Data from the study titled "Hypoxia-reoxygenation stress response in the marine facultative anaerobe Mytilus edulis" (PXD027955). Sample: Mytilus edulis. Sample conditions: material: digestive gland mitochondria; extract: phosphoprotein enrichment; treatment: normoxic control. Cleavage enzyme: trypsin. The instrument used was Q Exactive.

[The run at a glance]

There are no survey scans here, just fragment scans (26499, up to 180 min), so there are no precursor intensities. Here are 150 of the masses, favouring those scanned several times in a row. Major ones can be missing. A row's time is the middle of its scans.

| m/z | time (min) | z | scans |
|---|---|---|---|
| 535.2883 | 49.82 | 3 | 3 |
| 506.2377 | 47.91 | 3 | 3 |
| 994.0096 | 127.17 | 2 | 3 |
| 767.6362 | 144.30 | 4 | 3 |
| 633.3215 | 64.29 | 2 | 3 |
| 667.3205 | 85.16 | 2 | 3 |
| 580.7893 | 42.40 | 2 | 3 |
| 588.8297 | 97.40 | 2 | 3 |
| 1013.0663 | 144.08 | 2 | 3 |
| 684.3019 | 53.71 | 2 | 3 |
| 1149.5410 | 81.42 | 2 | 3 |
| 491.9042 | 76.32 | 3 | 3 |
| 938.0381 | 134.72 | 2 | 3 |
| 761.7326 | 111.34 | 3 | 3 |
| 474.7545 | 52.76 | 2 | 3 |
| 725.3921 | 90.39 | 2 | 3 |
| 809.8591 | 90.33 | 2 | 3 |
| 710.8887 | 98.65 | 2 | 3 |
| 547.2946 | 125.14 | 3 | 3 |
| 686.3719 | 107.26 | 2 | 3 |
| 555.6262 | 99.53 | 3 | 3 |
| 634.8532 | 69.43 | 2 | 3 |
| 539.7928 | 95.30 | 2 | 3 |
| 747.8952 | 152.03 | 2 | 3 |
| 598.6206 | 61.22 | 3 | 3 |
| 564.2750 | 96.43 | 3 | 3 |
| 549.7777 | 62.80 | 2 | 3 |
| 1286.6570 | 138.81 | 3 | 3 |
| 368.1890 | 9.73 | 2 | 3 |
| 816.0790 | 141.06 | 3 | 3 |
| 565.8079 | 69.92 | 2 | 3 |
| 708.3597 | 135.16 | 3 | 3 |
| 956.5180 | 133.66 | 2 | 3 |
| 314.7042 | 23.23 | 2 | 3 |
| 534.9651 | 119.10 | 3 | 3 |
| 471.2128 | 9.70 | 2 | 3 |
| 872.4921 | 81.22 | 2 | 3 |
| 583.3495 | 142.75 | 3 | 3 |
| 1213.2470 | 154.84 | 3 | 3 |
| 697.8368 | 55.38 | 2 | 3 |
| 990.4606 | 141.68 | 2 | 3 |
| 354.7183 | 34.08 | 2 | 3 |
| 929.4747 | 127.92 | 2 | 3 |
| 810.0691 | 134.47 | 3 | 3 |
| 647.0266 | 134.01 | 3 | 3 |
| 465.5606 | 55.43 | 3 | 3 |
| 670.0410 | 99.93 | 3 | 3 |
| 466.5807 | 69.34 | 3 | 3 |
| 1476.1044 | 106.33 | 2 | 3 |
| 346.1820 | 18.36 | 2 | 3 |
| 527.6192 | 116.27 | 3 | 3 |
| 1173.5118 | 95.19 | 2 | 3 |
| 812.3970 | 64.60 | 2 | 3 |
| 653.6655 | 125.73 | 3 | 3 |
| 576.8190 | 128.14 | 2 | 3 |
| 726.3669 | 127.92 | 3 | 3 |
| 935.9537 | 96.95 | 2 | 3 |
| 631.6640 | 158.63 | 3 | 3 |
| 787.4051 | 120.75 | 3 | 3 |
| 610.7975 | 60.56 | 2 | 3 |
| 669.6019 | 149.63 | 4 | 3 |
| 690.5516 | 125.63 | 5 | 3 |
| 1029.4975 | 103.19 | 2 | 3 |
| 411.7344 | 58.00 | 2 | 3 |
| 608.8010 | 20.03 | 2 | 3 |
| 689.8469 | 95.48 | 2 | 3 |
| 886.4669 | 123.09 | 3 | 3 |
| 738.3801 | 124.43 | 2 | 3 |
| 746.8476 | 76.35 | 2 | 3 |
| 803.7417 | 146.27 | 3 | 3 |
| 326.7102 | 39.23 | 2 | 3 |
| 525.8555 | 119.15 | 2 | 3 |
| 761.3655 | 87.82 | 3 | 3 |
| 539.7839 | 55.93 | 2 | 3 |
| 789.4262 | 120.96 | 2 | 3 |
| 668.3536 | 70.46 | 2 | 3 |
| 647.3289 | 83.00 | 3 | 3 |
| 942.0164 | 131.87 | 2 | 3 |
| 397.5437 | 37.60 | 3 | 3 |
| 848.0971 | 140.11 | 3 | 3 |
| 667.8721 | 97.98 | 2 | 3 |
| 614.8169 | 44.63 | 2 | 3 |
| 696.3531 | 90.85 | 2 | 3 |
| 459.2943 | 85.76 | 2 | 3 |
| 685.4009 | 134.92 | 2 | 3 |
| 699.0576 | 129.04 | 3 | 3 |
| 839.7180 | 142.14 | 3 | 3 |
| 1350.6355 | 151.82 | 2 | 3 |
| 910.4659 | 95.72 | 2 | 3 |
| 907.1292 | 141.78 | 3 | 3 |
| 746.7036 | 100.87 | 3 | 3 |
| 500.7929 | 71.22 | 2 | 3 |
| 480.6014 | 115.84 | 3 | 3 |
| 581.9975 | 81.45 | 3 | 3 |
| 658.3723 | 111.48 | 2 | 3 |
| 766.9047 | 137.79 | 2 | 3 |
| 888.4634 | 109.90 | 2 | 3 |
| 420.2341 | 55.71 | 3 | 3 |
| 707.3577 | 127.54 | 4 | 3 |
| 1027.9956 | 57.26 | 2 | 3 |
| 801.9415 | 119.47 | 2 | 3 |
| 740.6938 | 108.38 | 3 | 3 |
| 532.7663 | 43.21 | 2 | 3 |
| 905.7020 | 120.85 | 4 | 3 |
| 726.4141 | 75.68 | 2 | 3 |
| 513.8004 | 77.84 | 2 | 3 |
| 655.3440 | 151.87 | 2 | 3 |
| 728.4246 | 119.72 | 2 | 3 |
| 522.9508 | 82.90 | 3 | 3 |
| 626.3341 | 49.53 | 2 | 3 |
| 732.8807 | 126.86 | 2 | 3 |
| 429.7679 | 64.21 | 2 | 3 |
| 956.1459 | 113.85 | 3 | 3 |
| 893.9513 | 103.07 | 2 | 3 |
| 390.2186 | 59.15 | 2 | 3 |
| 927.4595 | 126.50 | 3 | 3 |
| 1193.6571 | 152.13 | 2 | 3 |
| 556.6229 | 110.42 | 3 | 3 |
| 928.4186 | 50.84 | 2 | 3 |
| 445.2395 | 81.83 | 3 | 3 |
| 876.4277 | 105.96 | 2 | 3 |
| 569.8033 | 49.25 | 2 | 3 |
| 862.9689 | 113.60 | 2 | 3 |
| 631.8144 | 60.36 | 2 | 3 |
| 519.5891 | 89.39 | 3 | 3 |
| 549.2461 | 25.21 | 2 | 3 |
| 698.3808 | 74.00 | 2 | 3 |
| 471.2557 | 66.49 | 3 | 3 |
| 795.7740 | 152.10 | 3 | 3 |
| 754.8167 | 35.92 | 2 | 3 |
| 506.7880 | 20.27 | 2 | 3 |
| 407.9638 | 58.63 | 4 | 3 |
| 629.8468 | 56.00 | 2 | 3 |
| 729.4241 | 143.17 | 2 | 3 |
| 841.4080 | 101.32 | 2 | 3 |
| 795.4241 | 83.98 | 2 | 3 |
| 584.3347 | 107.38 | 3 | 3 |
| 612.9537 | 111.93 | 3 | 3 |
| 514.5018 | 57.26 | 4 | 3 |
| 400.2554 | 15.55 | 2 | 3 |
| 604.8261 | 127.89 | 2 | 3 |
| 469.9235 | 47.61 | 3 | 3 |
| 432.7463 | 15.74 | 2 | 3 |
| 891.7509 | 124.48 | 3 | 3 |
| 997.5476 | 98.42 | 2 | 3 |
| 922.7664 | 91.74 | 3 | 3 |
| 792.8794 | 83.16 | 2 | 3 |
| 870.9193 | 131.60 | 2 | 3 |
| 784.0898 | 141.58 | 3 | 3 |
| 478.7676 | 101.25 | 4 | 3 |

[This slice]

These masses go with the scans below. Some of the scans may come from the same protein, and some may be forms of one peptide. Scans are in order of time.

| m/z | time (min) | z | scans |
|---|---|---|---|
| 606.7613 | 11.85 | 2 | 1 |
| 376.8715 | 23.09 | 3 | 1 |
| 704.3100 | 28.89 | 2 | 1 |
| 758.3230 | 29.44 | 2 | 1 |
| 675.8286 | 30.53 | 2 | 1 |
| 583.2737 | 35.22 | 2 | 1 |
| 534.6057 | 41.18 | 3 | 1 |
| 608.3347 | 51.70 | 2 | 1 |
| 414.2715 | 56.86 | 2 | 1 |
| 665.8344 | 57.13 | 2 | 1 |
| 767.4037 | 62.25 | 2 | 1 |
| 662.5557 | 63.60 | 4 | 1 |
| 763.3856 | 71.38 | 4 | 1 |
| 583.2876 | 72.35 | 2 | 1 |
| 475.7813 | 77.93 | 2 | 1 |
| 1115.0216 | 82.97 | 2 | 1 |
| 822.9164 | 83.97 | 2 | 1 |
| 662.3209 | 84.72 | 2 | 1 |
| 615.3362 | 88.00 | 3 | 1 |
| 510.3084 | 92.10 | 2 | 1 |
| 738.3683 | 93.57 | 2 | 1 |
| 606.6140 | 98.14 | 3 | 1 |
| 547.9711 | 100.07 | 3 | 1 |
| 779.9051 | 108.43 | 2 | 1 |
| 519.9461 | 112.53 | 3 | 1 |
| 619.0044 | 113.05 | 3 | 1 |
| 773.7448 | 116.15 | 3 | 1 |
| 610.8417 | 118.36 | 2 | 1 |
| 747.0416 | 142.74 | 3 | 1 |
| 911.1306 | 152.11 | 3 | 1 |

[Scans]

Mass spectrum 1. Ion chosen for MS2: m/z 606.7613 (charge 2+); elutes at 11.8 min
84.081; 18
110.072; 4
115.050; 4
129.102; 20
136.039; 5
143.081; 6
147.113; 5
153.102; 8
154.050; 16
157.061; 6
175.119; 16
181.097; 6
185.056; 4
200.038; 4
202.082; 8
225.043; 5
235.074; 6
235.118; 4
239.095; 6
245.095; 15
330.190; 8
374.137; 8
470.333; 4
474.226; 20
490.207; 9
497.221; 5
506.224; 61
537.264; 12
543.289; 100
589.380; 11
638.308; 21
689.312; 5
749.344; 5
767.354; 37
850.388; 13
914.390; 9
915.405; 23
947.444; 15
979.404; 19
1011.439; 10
Top hit: SNPM[Oxidation]ETSTSSR
Posterior probability: 99%
Protein: BTB domain-containing protein (MEDL_69109, A0A8S3VSS4)
Annotation: y1 = 175.119 | y5 = 537.264 | y6 = 638.308 | y7 = 767.354 | y8 = 914.390 | y9 = 1011.439 | y9 2+ = 506.224 | b2 = 202.082 | y7-H2O = 749.344 | y8-CH4SO = 850.388 | y9-CH4SO = 947.444 | y9-CH4SO 2+ = 474.226 | y9-H2O 2+ = 497.221 | b2-NH3 = 185.056 | internal PM[Oxidation]E = 374.137

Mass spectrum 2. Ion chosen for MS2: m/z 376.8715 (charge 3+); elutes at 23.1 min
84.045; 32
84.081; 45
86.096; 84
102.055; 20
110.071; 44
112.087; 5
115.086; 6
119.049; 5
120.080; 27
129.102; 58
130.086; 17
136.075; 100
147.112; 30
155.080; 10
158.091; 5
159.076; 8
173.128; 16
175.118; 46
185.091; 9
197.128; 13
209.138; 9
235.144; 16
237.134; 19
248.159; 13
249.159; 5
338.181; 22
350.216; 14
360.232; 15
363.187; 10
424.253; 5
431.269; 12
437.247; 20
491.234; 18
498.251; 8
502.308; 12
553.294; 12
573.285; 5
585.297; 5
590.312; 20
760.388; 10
Top hit: TPGELSPGSKR
Posterior probability: 45%
Lower-ranked matches: anything else (55%)
Protein: CNOT2 (MEDL_26951, A0A8S3RVC8), if the peptide is right
Annotation: y1 = 175.118 | y8 2+ = 437.247 | b5 = 498.251 | b6 = 585.297 | y1-NH3 = 158.091 | E-H2O immonium = 84.045 | K-NH3 immonium = 84.081 | L/I immonium = 86.096 | E immonium = 102.055 | R-NH3 immonium = 112.087

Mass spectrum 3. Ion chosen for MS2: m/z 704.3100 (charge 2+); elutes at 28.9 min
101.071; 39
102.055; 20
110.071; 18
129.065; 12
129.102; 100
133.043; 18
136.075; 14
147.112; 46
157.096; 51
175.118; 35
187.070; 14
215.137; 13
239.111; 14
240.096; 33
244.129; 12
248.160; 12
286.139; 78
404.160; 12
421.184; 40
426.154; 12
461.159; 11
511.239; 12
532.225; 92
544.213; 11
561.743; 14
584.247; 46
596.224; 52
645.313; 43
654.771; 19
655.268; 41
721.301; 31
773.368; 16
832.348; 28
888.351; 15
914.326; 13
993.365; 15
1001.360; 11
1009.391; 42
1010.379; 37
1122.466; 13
Top hit: VGELC[Carbamidomethyl]QHYC[Carbamidomethyl]NK
Posterior probability: 99%
Protein: T-complex protein 1 subunit theta (MEDL_22322, A0A8S3RFK0)
Annotation: y1 = 147.112 | y3 = 421.184 | y4 = 584.247 | y5 = 721.301 | y7 = 1009.391 | y8 = 1122.466 | y8 2+ = 561.743 | y10 2+ = 654.771 | b2 = 157.096 | b3 = 286.139 | y2-NH3 = 244.129 | y3-NH3 = 404.160 | a2 = 129.102 | internal GE = 187.070 | internal C[Carbamidomethyl]QH = 426.154 | internal HYC[Carbamidomethyl] = 461.159 | Q immonium = 101.071 | E immonium = 102.055 | H immonium = 110.071 | C(cam) immonium = 133.043 | Y immonium = 136.075

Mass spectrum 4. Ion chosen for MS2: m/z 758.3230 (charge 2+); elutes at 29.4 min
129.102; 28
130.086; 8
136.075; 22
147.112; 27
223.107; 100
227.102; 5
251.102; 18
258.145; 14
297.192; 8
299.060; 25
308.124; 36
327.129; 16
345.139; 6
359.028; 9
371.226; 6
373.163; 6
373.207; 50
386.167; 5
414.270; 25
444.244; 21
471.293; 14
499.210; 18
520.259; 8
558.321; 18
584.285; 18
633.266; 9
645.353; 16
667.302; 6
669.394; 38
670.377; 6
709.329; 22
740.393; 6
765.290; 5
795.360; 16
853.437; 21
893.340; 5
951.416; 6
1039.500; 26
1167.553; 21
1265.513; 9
Top hit: SYGAGEDS[Phospho]PKAPEK
Posterior probability: 95%
Protein: DNAJC5 (MEDL_24286, A0A8S3RV80)
Annotation: y1 = 147.112 | y3 = 373.207 | y4 = 444.244 | y6 = 669.394 | y8 = 951.416 | y12 2+ = 633.266 | b2 = 251.102 | b3 = 308.124 | y1-H2O = 129.102 | y1-NH3 = 130.086 | y2-H2O = 258.145 | y8-H3PO4 = 853.437 | y10-H3PO4 = 1039.500 | y10-H3PO4 2+ = 520.259 | y12-H3PO4 = 1167.553 | y12-H3PO4 2+ = 584.285 | a2 = 223.107 | precursor-H3PO4 2+ = 709.329 | internal PE = 227.102 | internal PKA = 297.192 | Y immonium = 136.075

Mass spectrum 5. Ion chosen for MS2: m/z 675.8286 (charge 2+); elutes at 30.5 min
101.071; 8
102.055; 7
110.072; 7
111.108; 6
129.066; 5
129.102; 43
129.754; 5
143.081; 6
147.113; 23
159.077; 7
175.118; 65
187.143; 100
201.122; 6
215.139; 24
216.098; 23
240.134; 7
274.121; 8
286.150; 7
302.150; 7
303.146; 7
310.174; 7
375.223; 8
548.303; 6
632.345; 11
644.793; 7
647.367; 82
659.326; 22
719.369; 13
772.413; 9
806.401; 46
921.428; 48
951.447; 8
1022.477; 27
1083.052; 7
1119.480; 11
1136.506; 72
Top hit: TINTDSSTEVQR
Posterior probability: 99%
Protein: Fibronectin type-III domain-containing protein (MEDL_47594, A0A8S3TTV4)
Annotation: y1 = 175.118 | y6 = 719.369 | y7 = 806.401 | y8 = 921.428 | y9 = 1022.477 | b2 = 215.139 | y2-NH3 = 286.150 | a2 = 187.143 | internal NT = 216.098 | Q immonium = 101.071 | E immonium = 102.055

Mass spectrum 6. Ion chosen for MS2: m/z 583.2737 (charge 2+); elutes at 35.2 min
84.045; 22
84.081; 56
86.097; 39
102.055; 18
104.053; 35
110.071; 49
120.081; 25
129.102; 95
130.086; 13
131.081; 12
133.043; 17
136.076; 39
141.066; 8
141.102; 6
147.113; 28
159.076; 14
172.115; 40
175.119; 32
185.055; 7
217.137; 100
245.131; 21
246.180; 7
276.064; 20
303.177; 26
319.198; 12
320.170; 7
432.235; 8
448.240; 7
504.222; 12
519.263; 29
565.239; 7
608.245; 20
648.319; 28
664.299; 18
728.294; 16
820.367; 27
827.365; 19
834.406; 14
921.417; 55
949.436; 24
Top hit: MLTGDAEETAK
Posterior probability: 99%
Protein: Calcium-transporting ATPase (MEDL_54288, A0A8S3U8H4)
Annotation: y1 = 147.113 | y3 = 319.198 | y4 = 448.240 | y6 = 648.319 | y8 = 820.367 | y9 = 921.417 | b2 = 245.131 | y1-H2O = 129.102 | y1-NH3 = 130.086 | a2 = 217.137 | E-H2O immonium = 84.045 | K-NH3 immonium = 84.081 | L/I immonium = 86.097 | E immonium = 102.055 | M immonium = 104.053

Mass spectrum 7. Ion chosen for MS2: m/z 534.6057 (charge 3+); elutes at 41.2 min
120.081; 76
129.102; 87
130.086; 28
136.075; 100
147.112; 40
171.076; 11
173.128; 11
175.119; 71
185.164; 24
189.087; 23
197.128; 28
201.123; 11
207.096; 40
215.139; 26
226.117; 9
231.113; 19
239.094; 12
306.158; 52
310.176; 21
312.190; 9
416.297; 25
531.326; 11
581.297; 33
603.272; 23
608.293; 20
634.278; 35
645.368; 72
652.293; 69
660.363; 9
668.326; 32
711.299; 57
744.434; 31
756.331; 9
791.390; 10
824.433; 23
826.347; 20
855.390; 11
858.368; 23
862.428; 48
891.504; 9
Top hit: HQQSTEFVNDLKR
Posterior probability: 99%
Protein: Colorectal mutant cancer protein (MEDL_11970, A0A8S3QQ77)
Annotation: y1 = 175.119 | y3 = 416.297 | y4 = 531.326 | y5 = 645.368 | y6 = 744.434 | y7 = 891.504 | b6 = 711.299 | b7 = 858.368 | F immonium = 120.081

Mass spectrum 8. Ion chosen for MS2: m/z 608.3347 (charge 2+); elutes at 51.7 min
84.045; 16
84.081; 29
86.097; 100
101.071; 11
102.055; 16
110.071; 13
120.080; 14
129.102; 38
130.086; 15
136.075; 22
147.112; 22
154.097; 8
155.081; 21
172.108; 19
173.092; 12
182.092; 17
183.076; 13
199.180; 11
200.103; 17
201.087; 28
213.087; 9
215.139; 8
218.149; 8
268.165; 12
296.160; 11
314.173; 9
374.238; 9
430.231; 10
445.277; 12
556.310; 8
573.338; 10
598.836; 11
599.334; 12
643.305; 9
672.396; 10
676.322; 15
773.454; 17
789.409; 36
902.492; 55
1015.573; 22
Top hit: Q[Deamidated]AIETVQANIK
Posterior probability: 85%
Lower-ranked matches: QAIETVQANIK as its M+1 isotope (10%)
Protein: ANPEP (MEDL_620, A0A8S3PQQ9)
Annotation (first sequence): y1 = 147.112 | y3 = 374.238 | y4 = 445.277 | y5 = 573.338 | y6 = 672.396 | y7 = 773.454 | y8 = 902.492 | y9 = 1015.573 | b2 = 201.087 | b3 = 314.173 | y1-H2O = 129.102 | y1-NH3 = 130.086 | y5-NH3 = 556.310 | b2-H2O = 183.076 | b3-H2O = 296.160 | a1 = 102.055 | a2 = 173.092 | precursor-H2O 2+ = 599.334 | internal QA-CO = 172.108 | internal QA = 200.103 | E-H2O immonium = 84.045 | K-NH3 immonium = 84.081 | L/I immonium = 86.097 | Q immonium = 101.071

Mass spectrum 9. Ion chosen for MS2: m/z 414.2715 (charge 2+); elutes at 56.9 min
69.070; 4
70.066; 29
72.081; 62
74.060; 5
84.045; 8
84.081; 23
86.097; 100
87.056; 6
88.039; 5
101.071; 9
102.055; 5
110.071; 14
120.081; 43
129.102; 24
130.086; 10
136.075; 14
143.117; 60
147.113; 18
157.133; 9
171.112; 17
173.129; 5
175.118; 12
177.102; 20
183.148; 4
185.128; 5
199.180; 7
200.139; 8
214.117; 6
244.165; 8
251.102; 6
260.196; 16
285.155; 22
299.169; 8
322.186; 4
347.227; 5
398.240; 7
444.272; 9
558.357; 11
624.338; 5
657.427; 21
Top hit: AVVNALLK
Posterior probability: 70%
Lower-ranked matches: anything else (30%)
Protein: SRPR (MEDL_50233, A0A8S3TVZ5), if the peptide is right
Annotation: y1 = 147.113 | y2 = 260.196 | y5 = 558.357 | y6 = 657.427 | b2 = 171.112 | y1-H2O = 129.102 | y1-NH3 = 130.086 | a2 = 143.117 | internal AL-CO = 157.133 | internal AL = 185.128 | internal VN = 214.117 | internal VNA = 285.155 | internal NAL = 299.169 | internal VNAL = 398.240 | V immonium = 72.081 | K-NH3 immonium = 84.081 | L/I immonium = 86.097 | N immonium = 87.056

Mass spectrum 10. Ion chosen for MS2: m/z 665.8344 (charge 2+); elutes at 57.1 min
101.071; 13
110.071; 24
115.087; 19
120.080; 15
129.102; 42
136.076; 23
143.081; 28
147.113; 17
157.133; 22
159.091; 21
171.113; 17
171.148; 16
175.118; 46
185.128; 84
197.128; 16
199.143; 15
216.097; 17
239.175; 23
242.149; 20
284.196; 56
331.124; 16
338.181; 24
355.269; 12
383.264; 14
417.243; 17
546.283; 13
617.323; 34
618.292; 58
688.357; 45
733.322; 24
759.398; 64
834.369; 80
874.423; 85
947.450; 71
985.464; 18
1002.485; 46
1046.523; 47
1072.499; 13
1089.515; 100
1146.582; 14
Top hit: AAVSQDAAAELER
Posterior probability: 99%
Protein: Dynein light intermediate chain (MEDL_25344, A0A8S3RSU2)
Annotation: y1 = 175.118 | y3 = 417.243 | y4 = 546.283 | y5 = 617.323 | y6 = 688.357 | y7 = 759.398 | y8 = 874.423 | y9 = 1002.485 | y10 = 1089.515 | b2 = 143.081 | b3 = 242.149 | y9-NH3 = 985.464 | a2 = 115.087 | internal AV = 171.113 | internal SQ = 216.097 | internal SQD = 331.124 | Q immonium = 101.071

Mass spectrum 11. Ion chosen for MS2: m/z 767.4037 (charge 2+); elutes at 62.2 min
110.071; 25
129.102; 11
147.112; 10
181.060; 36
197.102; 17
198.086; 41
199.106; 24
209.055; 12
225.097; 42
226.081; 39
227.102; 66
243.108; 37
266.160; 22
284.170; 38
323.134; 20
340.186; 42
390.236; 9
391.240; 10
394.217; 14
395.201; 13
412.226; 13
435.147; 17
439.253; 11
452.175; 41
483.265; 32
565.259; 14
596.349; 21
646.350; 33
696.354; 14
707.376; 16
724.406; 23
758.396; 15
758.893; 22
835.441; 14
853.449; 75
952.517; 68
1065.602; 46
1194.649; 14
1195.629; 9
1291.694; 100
Top hit: unidentified

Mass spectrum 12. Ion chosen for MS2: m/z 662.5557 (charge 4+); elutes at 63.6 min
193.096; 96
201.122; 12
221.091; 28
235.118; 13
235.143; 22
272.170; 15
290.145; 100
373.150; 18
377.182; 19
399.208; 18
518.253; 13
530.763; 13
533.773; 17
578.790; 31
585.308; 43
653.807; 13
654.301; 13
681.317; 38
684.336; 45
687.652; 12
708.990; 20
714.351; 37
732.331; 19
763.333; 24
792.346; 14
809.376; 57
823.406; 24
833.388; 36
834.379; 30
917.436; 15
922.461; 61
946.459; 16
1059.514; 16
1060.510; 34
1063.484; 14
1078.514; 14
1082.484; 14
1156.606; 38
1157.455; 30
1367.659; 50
Top hit: GYTSLGSM[Oxidation]NNTHPNPHLQYIDDR as its M+1 isotope
Posterior probability: 95%
Protein: FAD synthase (MEDL_30090, A0A8S3SHF8)
Annotation: y2 = 290.145 | y4 = 518.253 | y5 = 681.317 | y6 = 809.376 | y7 = 922.461 | y8 = 1059.514 | y9 2+ = 578.790 | y11 = 1367.659 | y11 2+ = 684.336 | y15 2+ = 917.436 | y18 3+ = 708.990 | b2 = 221.091 | y6-NH3 = 792.346 | a2 = 193.096 | internal SL = 201.122 | internal HP = 235.118 | y8 iso1 = 1060.510

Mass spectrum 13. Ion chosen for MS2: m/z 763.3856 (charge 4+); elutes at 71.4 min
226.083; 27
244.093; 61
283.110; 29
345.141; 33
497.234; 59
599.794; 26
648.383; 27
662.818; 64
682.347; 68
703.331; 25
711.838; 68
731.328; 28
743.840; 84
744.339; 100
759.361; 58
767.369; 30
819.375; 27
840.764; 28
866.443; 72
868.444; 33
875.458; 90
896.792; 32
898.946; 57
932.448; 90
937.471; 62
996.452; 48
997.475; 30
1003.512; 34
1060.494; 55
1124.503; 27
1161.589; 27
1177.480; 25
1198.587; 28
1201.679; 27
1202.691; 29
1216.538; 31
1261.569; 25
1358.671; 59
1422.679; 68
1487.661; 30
Top hit: no reliable match

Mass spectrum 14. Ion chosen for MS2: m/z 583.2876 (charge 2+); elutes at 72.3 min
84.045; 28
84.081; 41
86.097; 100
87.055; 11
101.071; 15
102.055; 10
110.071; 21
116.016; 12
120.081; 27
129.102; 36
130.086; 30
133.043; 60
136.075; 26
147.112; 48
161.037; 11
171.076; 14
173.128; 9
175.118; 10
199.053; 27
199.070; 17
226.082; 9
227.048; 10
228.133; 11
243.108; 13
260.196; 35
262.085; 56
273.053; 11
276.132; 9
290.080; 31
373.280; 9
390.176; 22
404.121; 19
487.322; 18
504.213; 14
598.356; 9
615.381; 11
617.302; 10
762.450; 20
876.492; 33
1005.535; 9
Top hit: C[Carbamidomethyl]ENFQNILK
Posterior probability: 99%
Protein: TRIM2_3 (MEDL_31883, A0A8S3SMX4)
Annotation: y1 = 147.112 | y2 = 260.196 | y3 = 373.280 | y4 = 487.322 | y5 = 615.381 | y6 = 762.450 | y7 = 876.492 | y8 = 1005.535 | b2 = 290.080 | b3 = 404.121 | y1-H2O = 129.102 | y1-NH3 = 130.086 | y5-NH3 = 598.356 | a1 = 133.043 | a2 = 262.085 | internal NI = 228.133 | internal QN = 243.108 | internal FQ = 276.132 | internal NFQ = 390.176 | E-H2O immonium = 84.045 | K-NH3 immonium = 84.081 | L/I immonium = 86.097 | N immonium = 87.055 | Q immonium = 101.071 | E immonium = 102.055 | F immonium = 120.081

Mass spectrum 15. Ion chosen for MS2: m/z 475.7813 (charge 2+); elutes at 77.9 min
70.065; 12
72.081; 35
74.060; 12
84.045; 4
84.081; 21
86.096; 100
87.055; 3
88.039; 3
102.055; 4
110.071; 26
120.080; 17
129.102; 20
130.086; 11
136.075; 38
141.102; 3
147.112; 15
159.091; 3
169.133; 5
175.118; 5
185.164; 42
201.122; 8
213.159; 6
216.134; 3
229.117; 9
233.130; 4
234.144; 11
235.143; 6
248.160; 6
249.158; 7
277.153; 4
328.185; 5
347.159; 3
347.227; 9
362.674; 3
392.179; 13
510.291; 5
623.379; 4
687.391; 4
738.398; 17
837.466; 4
Top hit: LVDLYLSK
Posterior probability: 99%
Protein: T-complex protein 1 subunit theta (MEDL_22322, A0A8S3RFK0)
Annotation: y1 = 147.112 | y2 = 234.144 | y3 = 347.227 | y4 = 510.291 | y5 = 623.379 | y6 = 738.398 | y7 = 837.466 | b2 = 213.159 | b3 = 328.185 | y1-H2O = 129.102 | y1-NH3 = 130.086 | y2-H2O = 216.134 | a2 = 185.164 | internal LS = 201.122 | internal DL = 229.117 | internal LY-CO = 249.158 | internal LY = 277.153 | internal DLY = 392.179 | V immonium = 72.081 | K-NH3 immonium = 84.081 | L/I immonium = 86.096 | D immonium = 88.039 | Y immonium = 136.075

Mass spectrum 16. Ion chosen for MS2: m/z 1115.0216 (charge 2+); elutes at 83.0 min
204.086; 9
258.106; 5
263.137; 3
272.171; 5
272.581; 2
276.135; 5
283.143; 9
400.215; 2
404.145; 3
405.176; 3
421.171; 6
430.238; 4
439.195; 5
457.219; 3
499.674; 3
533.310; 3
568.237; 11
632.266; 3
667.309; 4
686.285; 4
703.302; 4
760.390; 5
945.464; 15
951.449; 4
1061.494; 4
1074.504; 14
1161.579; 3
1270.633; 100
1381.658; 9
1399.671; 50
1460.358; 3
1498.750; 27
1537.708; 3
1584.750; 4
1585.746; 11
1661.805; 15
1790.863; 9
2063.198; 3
Top hit: YFQEYVEPVEGQTTQSAPR
Posterior probability: 99%
Protein: Dynein light intermediate chain (MEDL_25344, A0A8S3RSU2)
Annotation: y2 = 272.171 | y4 = 430.238 | y7 = 760.390 | y9 = 945.464 | y10 = 1074.504 | y12 = 1270.633 | y13 = 1399.671 | y14 = 1498.750 | y15 = 1661.805 | y16 = 1790.863 | b3 = 439.195 | b4 = 568.237 | y13-H2O = 1381.658 | y17-NH3 2+ = 951.449 | a2 = 283.143 | internal QE = 258.106 | internal YV = 263.137 | internal FQ = 276.135 | internal FQE = 405.176 | internal QEY = 421.171

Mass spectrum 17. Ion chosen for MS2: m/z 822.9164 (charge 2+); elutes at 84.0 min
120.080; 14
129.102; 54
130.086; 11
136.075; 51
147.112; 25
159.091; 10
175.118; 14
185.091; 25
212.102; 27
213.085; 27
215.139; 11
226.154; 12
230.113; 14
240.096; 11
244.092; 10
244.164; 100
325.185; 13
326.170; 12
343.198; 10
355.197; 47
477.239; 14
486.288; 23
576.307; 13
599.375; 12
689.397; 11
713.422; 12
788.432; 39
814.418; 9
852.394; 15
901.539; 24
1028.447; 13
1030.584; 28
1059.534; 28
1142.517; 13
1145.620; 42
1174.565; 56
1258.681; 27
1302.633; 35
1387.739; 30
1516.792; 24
Top hit: QTLQDSC[Carbamidomethyl]VNILEPK
Posterior probability: 99%
Protein: SRPR (MEDL_50233, A0A8S3TVZ5)
Annotation: y1 = 147.112 | y2 = 244.164 | y4 = 486.288 | y5 = 599.375 | y6 = 713.422 | y9 = 1059.534 | y10 = 1174.565 | y11 = 1302.633 | y13 = 1516.792 | b2 = 230.113 | b3 = 343.198 | y1-H2O = 129.102 | y1-NH3 = 130.086 | y2-H2O = 226.154 | y3-H2O = 355.197 | b2-H2O = 212.102 | b2-NH3 = 213.085 | b3-H2O = 325.185 | b3-NH3 = 326.170 | b9-H2O = 1028.447 | b10-NH3 = 1142.517 | precursor-NH3 2+ = 814.418 | internal TL = 215.139 | internal QD = 244.092

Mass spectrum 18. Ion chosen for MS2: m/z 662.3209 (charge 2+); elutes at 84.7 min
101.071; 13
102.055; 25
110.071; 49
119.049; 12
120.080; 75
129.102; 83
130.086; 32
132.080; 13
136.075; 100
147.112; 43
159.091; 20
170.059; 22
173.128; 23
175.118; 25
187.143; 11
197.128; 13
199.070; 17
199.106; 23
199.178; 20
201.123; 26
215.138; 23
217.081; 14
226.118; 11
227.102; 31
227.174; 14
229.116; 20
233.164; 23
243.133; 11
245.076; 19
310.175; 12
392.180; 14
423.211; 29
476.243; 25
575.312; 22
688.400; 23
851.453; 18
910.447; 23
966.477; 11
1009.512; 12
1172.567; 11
Top hit: EDLDYLVNNTK
Posterior probability: 90%
Protein: EF-hand domain-containing protein (MEDL_67356, A0A8S3VE96)
Annotation: y1 = 147.112 | y4 = 476.243 | y5 = 575.312 | y6 = 688.400 | y7 = 851.453 | y8 = 966.477 | b2 = 245.076 | y1-H2O = 129.102 | y1-NH3 = 130.086 | a1 = 102.055 | a2 = 217.081 | internal LDY = 392.180 | Y immonium = 136.075

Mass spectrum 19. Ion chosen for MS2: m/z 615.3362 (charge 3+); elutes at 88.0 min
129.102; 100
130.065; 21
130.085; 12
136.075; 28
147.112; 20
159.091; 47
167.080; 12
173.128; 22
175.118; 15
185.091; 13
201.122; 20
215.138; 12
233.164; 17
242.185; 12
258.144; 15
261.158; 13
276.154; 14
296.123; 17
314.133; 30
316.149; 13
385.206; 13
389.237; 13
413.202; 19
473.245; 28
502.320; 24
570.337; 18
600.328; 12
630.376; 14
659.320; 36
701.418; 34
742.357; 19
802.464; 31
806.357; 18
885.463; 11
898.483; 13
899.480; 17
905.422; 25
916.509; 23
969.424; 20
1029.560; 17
Top hit: no reliable match

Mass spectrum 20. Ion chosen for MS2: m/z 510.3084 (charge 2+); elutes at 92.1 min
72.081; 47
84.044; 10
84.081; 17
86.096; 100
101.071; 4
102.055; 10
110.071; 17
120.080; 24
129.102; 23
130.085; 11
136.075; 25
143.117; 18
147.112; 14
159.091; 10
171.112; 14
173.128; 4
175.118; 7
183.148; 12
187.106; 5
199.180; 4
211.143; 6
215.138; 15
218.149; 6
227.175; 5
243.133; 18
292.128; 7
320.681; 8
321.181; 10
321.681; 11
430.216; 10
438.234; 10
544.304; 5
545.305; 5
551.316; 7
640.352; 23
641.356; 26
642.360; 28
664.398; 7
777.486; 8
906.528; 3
Top hit: IEILLGYAK
Posterior probability: 99%
Protein: E2.1.1.104 (MEDL_60629, A0A8S3UTP6)
Annotation: y1 = 147.112 | y2 = 218.149 | y4 = 438.234 | y5 = 551.316 | y6 = 664.398 | y7 = 777.486 | y8 = 906.528 | b2 = 243.133 | y1-H2O = 129.102 | y1-NH3 = 130.085 | a2 = 215.138 | internal GYA = 292.128 | E-H2O immonium = 84.044 | K-NH3 immonium = 84.081 | L/I immonium = 86.096 | E immonium = 102.055 | Y immonium = 136.075

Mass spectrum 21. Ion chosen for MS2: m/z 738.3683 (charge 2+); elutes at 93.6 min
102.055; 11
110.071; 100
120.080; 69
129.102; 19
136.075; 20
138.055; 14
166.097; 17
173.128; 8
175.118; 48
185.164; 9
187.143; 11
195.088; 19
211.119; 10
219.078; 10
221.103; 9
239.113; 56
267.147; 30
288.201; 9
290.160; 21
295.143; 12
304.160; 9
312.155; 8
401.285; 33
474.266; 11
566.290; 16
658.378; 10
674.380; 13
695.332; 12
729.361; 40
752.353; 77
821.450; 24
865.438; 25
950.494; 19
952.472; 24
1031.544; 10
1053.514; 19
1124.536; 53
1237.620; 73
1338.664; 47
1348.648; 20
Top hit: HTLC[Propionamide]EFTGDILR
Posterior probability: 75%
Lower-ranked matches: anything else (25%)
Protein: Vacuolar proton pump subunit B (MEDL_8795, A0A8S3QEM3), if the peptide is right
Annotation: y1 = 175.118 | y2 = 288.201 | y3 = 401.285 | y6 = 674.380 | y7 = 821.450 | y8 = 950.494 | y9 = 1124.536 | y10 = 1237.620 | y11 = 1338.664 | b2 = 239.113 | b2-H2O = 221.103 | a2 = 211.119 | precursor-H2O 2+ = 729.361 | E immonium = 102.055 | H immonium = 110.071 | F immonium = 120.080

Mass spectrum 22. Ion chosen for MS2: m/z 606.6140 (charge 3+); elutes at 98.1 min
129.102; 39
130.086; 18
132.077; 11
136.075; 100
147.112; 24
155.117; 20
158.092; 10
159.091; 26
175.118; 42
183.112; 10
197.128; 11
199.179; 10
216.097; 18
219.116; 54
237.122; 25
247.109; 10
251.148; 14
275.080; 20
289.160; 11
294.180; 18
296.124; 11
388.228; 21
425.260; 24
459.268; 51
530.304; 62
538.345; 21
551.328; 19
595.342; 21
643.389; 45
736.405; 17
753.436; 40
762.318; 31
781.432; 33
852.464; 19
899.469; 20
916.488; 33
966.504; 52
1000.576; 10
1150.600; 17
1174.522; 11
Top hit: NC[Carbamidomethyl]TYESFYNTLLHR
Posterior probability: 99%
Protein: Ubiquitin carboxyl-terminal hydrolase (MEDL_25517, A0A8S3S3K4)
Annotation: y1 = 175.118 | y3 = 425.260 | y4 = 538.345 | y6 = 753.436 | y7 = 916.488 | y9 = 1150.600 | b2 = 275.080 | y1-NH3 = 158.092 | y6-NH3 = 736.405 | y7-NH3 = 899.469 | Y immonium = 136.075

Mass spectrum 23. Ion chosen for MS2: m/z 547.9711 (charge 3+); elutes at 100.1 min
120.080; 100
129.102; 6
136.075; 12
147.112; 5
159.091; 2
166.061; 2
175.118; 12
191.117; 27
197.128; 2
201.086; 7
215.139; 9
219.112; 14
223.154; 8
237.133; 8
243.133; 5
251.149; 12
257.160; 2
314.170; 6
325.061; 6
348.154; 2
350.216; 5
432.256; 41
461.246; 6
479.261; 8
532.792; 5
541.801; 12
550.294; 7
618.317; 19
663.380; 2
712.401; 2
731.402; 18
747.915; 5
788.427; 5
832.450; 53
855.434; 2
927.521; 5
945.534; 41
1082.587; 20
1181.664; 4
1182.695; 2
Top hit: FAEIVHLTLADGTVR
Posterior probability: 99%
Protein: Vacuolar proton pump subunit B (MEDL_8795, A0A8S3QEM3)
Annotation: y1 = 175.118 | y4 = 432.256 | y6 = 618.317 | y7 = 731.402 | y8 = 832.450 | y9 = 945.534 | y10 = 1082.587 | y10 2+ = 541.801 | y11 = 1181.664 | y13 2+ = 712.401 | y14 2+ = 747.915 | b2 = 219.112 | b3 = 348.154 | y2-NH3 = 257.160 | y9-H2O = 927.521 | y10-H2O 2+ = 532.792 | a2 = 191.117 | internal LT-H2O = 197.128 | internal AE = 201.086 | internal LT = 215.139 | internal HL-CO = 223.154 | internal VH = 237.133 | internal EI = 243.133 | internal HL = 251.149 | internal AEI = 314.170 | internal IVH = 350.216 | internal EIVH = 479.261 | F immonium = 120.080

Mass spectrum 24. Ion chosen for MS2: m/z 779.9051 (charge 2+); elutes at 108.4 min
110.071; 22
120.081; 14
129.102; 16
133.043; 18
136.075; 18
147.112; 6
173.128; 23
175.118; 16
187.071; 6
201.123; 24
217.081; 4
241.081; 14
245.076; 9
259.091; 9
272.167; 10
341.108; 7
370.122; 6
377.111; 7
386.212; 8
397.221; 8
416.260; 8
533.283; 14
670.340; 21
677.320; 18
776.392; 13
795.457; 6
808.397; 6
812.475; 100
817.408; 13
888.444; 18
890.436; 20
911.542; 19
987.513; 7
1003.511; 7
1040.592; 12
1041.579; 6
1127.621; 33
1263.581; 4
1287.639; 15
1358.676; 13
Top hit: SLAC[Carbamidomethyl]SEVPWILQR
Posterior probability: 99%
Protein: ANPEP (MEDL_620, A0A8S3PQQ9)
Annotation: y1 = 175.118 | y3 = 416.260 | y6 = 812.475 | y7 = 911.542 | y8 = 1040.592 | y9 = 1127.621 | y10 = 1287.639 | y11 = 1358.676 | b2 = 201.123 | a2 = 173.128 | internal SE = 217.081 | internal C[Carbamidomethyl]SE = 377.111 | internal PWI = 397.221 | C(cam) immonium = 133.043

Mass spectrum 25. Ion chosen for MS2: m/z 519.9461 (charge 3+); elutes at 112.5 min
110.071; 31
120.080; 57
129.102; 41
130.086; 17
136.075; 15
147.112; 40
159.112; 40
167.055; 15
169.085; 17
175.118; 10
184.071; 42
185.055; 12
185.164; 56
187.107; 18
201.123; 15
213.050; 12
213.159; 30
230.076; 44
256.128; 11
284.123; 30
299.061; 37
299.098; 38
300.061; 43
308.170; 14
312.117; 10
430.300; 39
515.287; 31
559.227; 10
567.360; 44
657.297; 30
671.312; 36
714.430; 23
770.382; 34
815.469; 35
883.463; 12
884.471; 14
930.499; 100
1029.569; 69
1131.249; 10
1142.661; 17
Top hit: NDSVIVDTFHGLLK
Posterior probability: 99%
Protein: Ubiquitin carboxyl-terminal hydrolase (MEDL_25517, A0A8S3S3K4)
Annotation: y1 = 147.112 | y4 = 430.300 | y5 = 567.360 | y6 = 714.430 | y7 = 815.469 | y8 = 930.499 | y9 = 1029.569 | y9 2+ = 515.287 | y10 = 1142.661 | b2 = 230.076 | y1-H2O = 129.102 | y1-NH3 = 130.086 | b2-NH3 = 213.050 | b3-H2O = 299.098 | internal SV-CO = 159.112 | internal VI-CO = 185.164 | internal SV = 187.107 | internal VI = 213.159 | internal HGL = 308.170 | H immonium = 110.071 | F immonium = 120.080

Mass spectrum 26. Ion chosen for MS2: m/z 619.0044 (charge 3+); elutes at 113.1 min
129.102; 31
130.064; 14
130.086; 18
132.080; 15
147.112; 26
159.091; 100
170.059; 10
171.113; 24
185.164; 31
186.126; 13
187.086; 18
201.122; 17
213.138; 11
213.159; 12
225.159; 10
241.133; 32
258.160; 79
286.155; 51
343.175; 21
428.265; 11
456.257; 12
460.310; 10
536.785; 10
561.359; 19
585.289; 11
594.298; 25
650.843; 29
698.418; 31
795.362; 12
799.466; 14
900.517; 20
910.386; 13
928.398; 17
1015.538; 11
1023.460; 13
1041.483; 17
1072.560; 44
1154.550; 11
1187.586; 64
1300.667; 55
Top hit: LGVWVLDGDTTHTSLLK
Posterior probability: 99%
Protein: Dynein light intermediate chain (MEDL_25344, A0A8S3RSU2)
Annotation: y1 = 147.112 | y4 = 460.310 | y5 = 561.359 | y6 = 698.418 | y7 = 799.466 | y8 = 900.517 | y9 = 1015.538 | y10 = 1072.560 | y10 2+ = 536.785 | y11 = 1187.586 | y11 2+ = 594.298 | y12 = 1300.667 | y12 2+ = 650.843 | b2 = 171.113 | b4 = 456.257 | y1-H2O = 129.102 | y1-NH3 = 130.086 | y11-H2O 2+ = 585.289 | a4 = 428.265 | internal VL-CO = 185.164 | internal SL = 201.122 | internal VL = 213.159 | internal VW-CO = 258.160 | internal VW = 286.155 | internal GVW = 343.175 | W immonium = 159.091

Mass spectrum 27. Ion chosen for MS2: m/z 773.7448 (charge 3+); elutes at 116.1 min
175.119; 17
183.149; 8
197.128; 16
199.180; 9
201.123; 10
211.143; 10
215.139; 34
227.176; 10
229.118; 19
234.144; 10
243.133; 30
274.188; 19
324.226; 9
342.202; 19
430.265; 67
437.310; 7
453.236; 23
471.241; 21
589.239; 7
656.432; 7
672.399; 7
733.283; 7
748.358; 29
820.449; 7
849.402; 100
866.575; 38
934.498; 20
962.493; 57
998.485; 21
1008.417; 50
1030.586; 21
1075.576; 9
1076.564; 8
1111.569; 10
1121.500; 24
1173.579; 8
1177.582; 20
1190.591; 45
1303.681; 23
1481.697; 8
Top hit: NSYHSGSFQLFGQPLLLPVSK
Posterior probability: 90%
Protein: Ubiquitin carboxyl-terminal hydrolase (MEDL_25517, A0A8S3S3K4)
Annotation: y2 = 234.144 | y4 = 430.265 | y6 = 656.432 | y8 = 866.575 | b5 = 589.239 | b7 = 733.283 | b9 = 1008.417 | b10 = 1121.500 | internal PLL = 324.226 | internal PLLL = 437.310

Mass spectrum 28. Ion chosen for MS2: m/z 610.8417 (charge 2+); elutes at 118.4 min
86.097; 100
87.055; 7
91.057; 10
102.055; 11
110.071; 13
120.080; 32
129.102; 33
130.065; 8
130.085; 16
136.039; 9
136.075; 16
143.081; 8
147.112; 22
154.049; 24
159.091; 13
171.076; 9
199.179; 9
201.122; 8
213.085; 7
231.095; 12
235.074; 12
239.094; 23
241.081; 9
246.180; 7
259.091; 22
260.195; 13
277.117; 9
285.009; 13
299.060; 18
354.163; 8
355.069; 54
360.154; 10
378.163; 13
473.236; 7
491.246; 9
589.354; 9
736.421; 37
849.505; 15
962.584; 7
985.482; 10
Top hit: EELIFETLVK
Posterior probability: 99%
Protein: BTB domain-containing protein (MEDL_69109, A0A8S3VSS4)
Annotation: y1 = 147.112 | y2 = 246.180 | y5 = 589.354 | y6 = 736.421 | y7 = 849.505 | y8 = 962.584 | b2 = 259.091 | y1-H2O = 129.102 | y1-NH3 = 130.085 | b2-H2O = 241.081 | b3-H2O = 354.163 | a1 = 102.055 | a2 = 231.095 | internal FE = 277.117 | internal FET-H2O = 360.154 | internal FET = 378.163 | internal IFET = 491.246 | L/I immonium = 86.097 | F immonium = 120.080

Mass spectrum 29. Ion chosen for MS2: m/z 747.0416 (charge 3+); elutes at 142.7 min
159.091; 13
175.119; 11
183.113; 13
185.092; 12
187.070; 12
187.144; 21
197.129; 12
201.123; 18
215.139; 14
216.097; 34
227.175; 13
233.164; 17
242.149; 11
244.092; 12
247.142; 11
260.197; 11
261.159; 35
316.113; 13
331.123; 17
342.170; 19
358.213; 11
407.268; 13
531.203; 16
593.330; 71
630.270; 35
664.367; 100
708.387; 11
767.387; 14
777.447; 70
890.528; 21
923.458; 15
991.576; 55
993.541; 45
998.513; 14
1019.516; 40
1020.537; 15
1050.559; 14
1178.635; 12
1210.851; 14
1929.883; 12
Top hit: SQDAEVGDGTTSVTLLAGEFLK as its M+1 isotope
Posterior probability: 99%
Protein: T-complex protein 1 subunit eta (MEDL_37744, A0A8S3SY81)
Annotation: y2 = 260.197 | y3 = 407.268 | y5 = 593.330 | y6 = 664.367 | y7 = 777.447 | y8 = 890.528 | y9 = 991.576 | b2 = 216.097 | b3 = 331.123 | b5 = 531.203 | b6 = 630.270 | internal VT-H2O = 183.113 | internal DA = 187.070 | internal TL-CO = 187.144 | internal TL-H2O = 197.129 | internal VT = 201.123 | internal TL = 215.139 | internal LL = 227.175 | internal FL-CO = 233.164 | internal LAG = 242.149 | internal QD = 244.092 | internal FL = 261.159 | internal DAE = 316.113

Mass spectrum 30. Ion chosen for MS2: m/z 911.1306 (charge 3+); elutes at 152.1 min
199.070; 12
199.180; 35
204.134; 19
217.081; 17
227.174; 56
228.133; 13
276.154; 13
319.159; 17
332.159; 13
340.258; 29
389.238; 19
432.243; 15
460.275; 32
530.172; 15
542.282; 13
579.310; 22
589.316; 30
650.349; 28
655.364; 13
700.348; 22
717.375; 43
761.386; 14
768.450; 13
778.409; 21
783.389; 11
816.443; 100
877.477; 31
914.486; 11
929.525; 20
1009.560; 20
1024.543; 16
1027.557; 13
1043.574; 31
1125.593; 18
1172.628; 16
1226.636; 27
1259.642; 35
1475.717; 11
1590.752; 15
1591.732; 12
Top hit: none found

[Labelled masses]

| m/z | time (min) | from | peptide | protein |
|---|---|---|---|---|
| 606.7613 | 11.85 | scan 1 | SNPM[Oxidation]ETSTSSR | BTB domain-containing protein (A0A8S3VSS4) |
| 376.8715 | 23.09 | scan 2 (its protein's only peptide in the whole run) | TPGELSPGSKR (only a guess) | CNOT2 (A0A8S3RVC8), if the peptide is right (rests on one peptide) |
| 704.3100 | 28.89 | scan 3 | VGELC[Carbamidomethyl]QHYC[Carbamidomethyl]NK | T-complex protein 1 subunit theta (A0A8S3RFK0) |
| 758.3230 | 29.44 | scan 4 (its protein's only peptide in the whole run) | SYGAGEDS[Phospho]PKAPEK | DNAJC5 (A0A8S3RV80) (rests on one peptide) |
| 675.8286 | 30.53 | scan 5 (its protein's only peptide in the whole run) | TINTDSSTEVQR | Fibronectin type-III domain-containing protein (A0A8S3TTV4) (rests on one peptide) |
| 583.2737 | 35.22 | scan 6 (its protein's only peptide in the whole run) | MLTGDAEETAK | Calcium-transporting ATPase (A0A8S3U8H4) (rests on one peptide) |
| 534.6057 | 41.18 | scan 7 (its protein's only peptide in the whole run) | HQQSTEFVNDLKR | Colorectal mutant cancer protein (A0A8S3QQ77) (rests on one peptide) |
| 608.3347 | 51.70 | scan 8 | Q[Deamidated]AIETVQANIK | ANPEP (A0A8S3PQQ9) |
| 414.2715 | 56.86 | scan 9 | AVVNALLK (uncertain) | SRPR (A0A8S3TVZ5), if the peptide is right |
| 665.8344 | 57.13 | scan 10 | AAVSQDAAAELER | Dynein light intermediate chain (A0A8S3RSU2) |
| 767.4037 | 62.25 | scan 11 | unknown | - |
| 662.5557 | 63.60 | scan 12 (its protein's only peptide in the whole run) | GYTSLGSM[Oxidation]NNTHPNPHLQYIDDR as its M+1 isotope | FAD synthase (A0A8S3SHF8) (rests on one peptide) |
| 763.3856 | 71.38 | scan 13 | unknown | - |
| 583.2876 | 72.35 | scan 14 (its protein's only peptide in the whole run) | C[Carbamidomethyl]ENFQNILK | TRIM2_3 (A0A8S3SMX4) (rests on one peptide) |
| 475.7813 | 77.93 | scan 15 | LVDLYLSK | T-complex protein 1 subunit theta (A0A8S3RFK0) |
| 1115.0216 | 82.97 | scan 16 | YFQEYVEPVEGQTTQSAPR | Dynein light intermediate chain (A0A8S3RSU2) |
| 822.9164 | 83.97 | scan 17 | QTLQDSC[Carbamidomethyl]VNILEPK | SRPR (A0A8S3TVZ5) |
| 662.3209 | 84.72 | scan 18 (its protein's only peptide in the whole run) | EDLDYLVNNTK | EF-hand domain-containing protein (A0A8S3VE96) (rests on one peptide) |
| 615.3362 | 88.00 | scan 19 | unknown | - |
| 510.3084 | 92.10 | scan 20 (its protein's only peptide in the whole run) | IEILLGYAK | E2.1.1.104 (A0A8S3UTP6) (rests on one peptide) |
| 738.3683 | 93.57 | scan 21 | HTLC[Propionamide]EFTGDILR (uncertain) | Vacuolar proton pump subunit B (A0A8S3QEM3), if the peptide is right |
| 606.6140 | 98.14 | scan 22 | NC[Carbamidomethyl]TYESFYNTLLHR | Ubiquitin carboxyl-terminal hydrolase (A0A8S3S3K4) |
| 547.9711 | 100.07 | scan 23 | FAEIVHLTLADGTVR | Vacuolar proton pump subunit B (A0A8S3QEM3) |
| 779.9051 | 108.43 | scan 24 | SLAC[Carbamidomethyl]SEVPWILQR | ANPEP (A0A8S3PQQ9) |
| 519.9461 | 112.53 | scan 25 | NDSVIVDTFHGLLK | Ubiquitin carboxyl-terminal hydrolase (A0A8S3S3K4) |
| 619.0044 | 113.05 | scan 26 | LGVWVLDGDTTHTSLLK | Dynein light intermediate chain (A0A8S3RSU2) |
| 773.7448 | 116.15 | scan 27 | NSYHSGSFQLFGQPLLLPVSK | Ubiquitin carboxyl-terminal hydrolase (A0A8S3S3K4) |
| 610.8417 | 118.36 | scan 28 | EELIFETLVK | BTB domain-containing protein (A0A8S3VSS4) |
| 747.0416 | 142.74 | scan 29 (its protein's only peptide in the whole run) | SQDAEVGDGTTSVTLLAGEFLK as its M+1 isotope | T-complex protein 1 subunit eta (A0A8S3SY81) (rests on one peptide) |
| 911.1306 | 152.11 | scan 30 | unknown | - |

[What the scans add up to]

- Scans 1 and 28: 2 peptides of BTB domain-containing protein (MEDL_69109, A0A8S3VSS4). These scans cover residues 203-212 and 344-354 of its 549 residues.
- Scans 3 and 15: 2 peptides of T-complex protein 1 subunit theta (MEDL_22322, A0A8S3RFK0). These scans cover residues 282-292 and 482-489 of its 529 residues.
- Scans 8 and 24: 2 peptides of ANPEP (MEDL_620, A0A8S3PQQ9). These scans cover residues 349-361 and 455-465 of its 618 residues.
- Scans 10, 16 and 26: 3 peptides of Dynein light intermediate chain (MEDL_25344, A0A8S3RSU2). These scans cover residues 95-111, 171-189 and 452-464 of its 485 residues.
- Scans 22, 25 and 27: 3 peptides of Ubiquitin carboxyl-terminal hydrolase (MEDL_25517, A0A8S3S3K4). These scans cover residues 486-499, 634-654 and 656-669 of its 986 residues.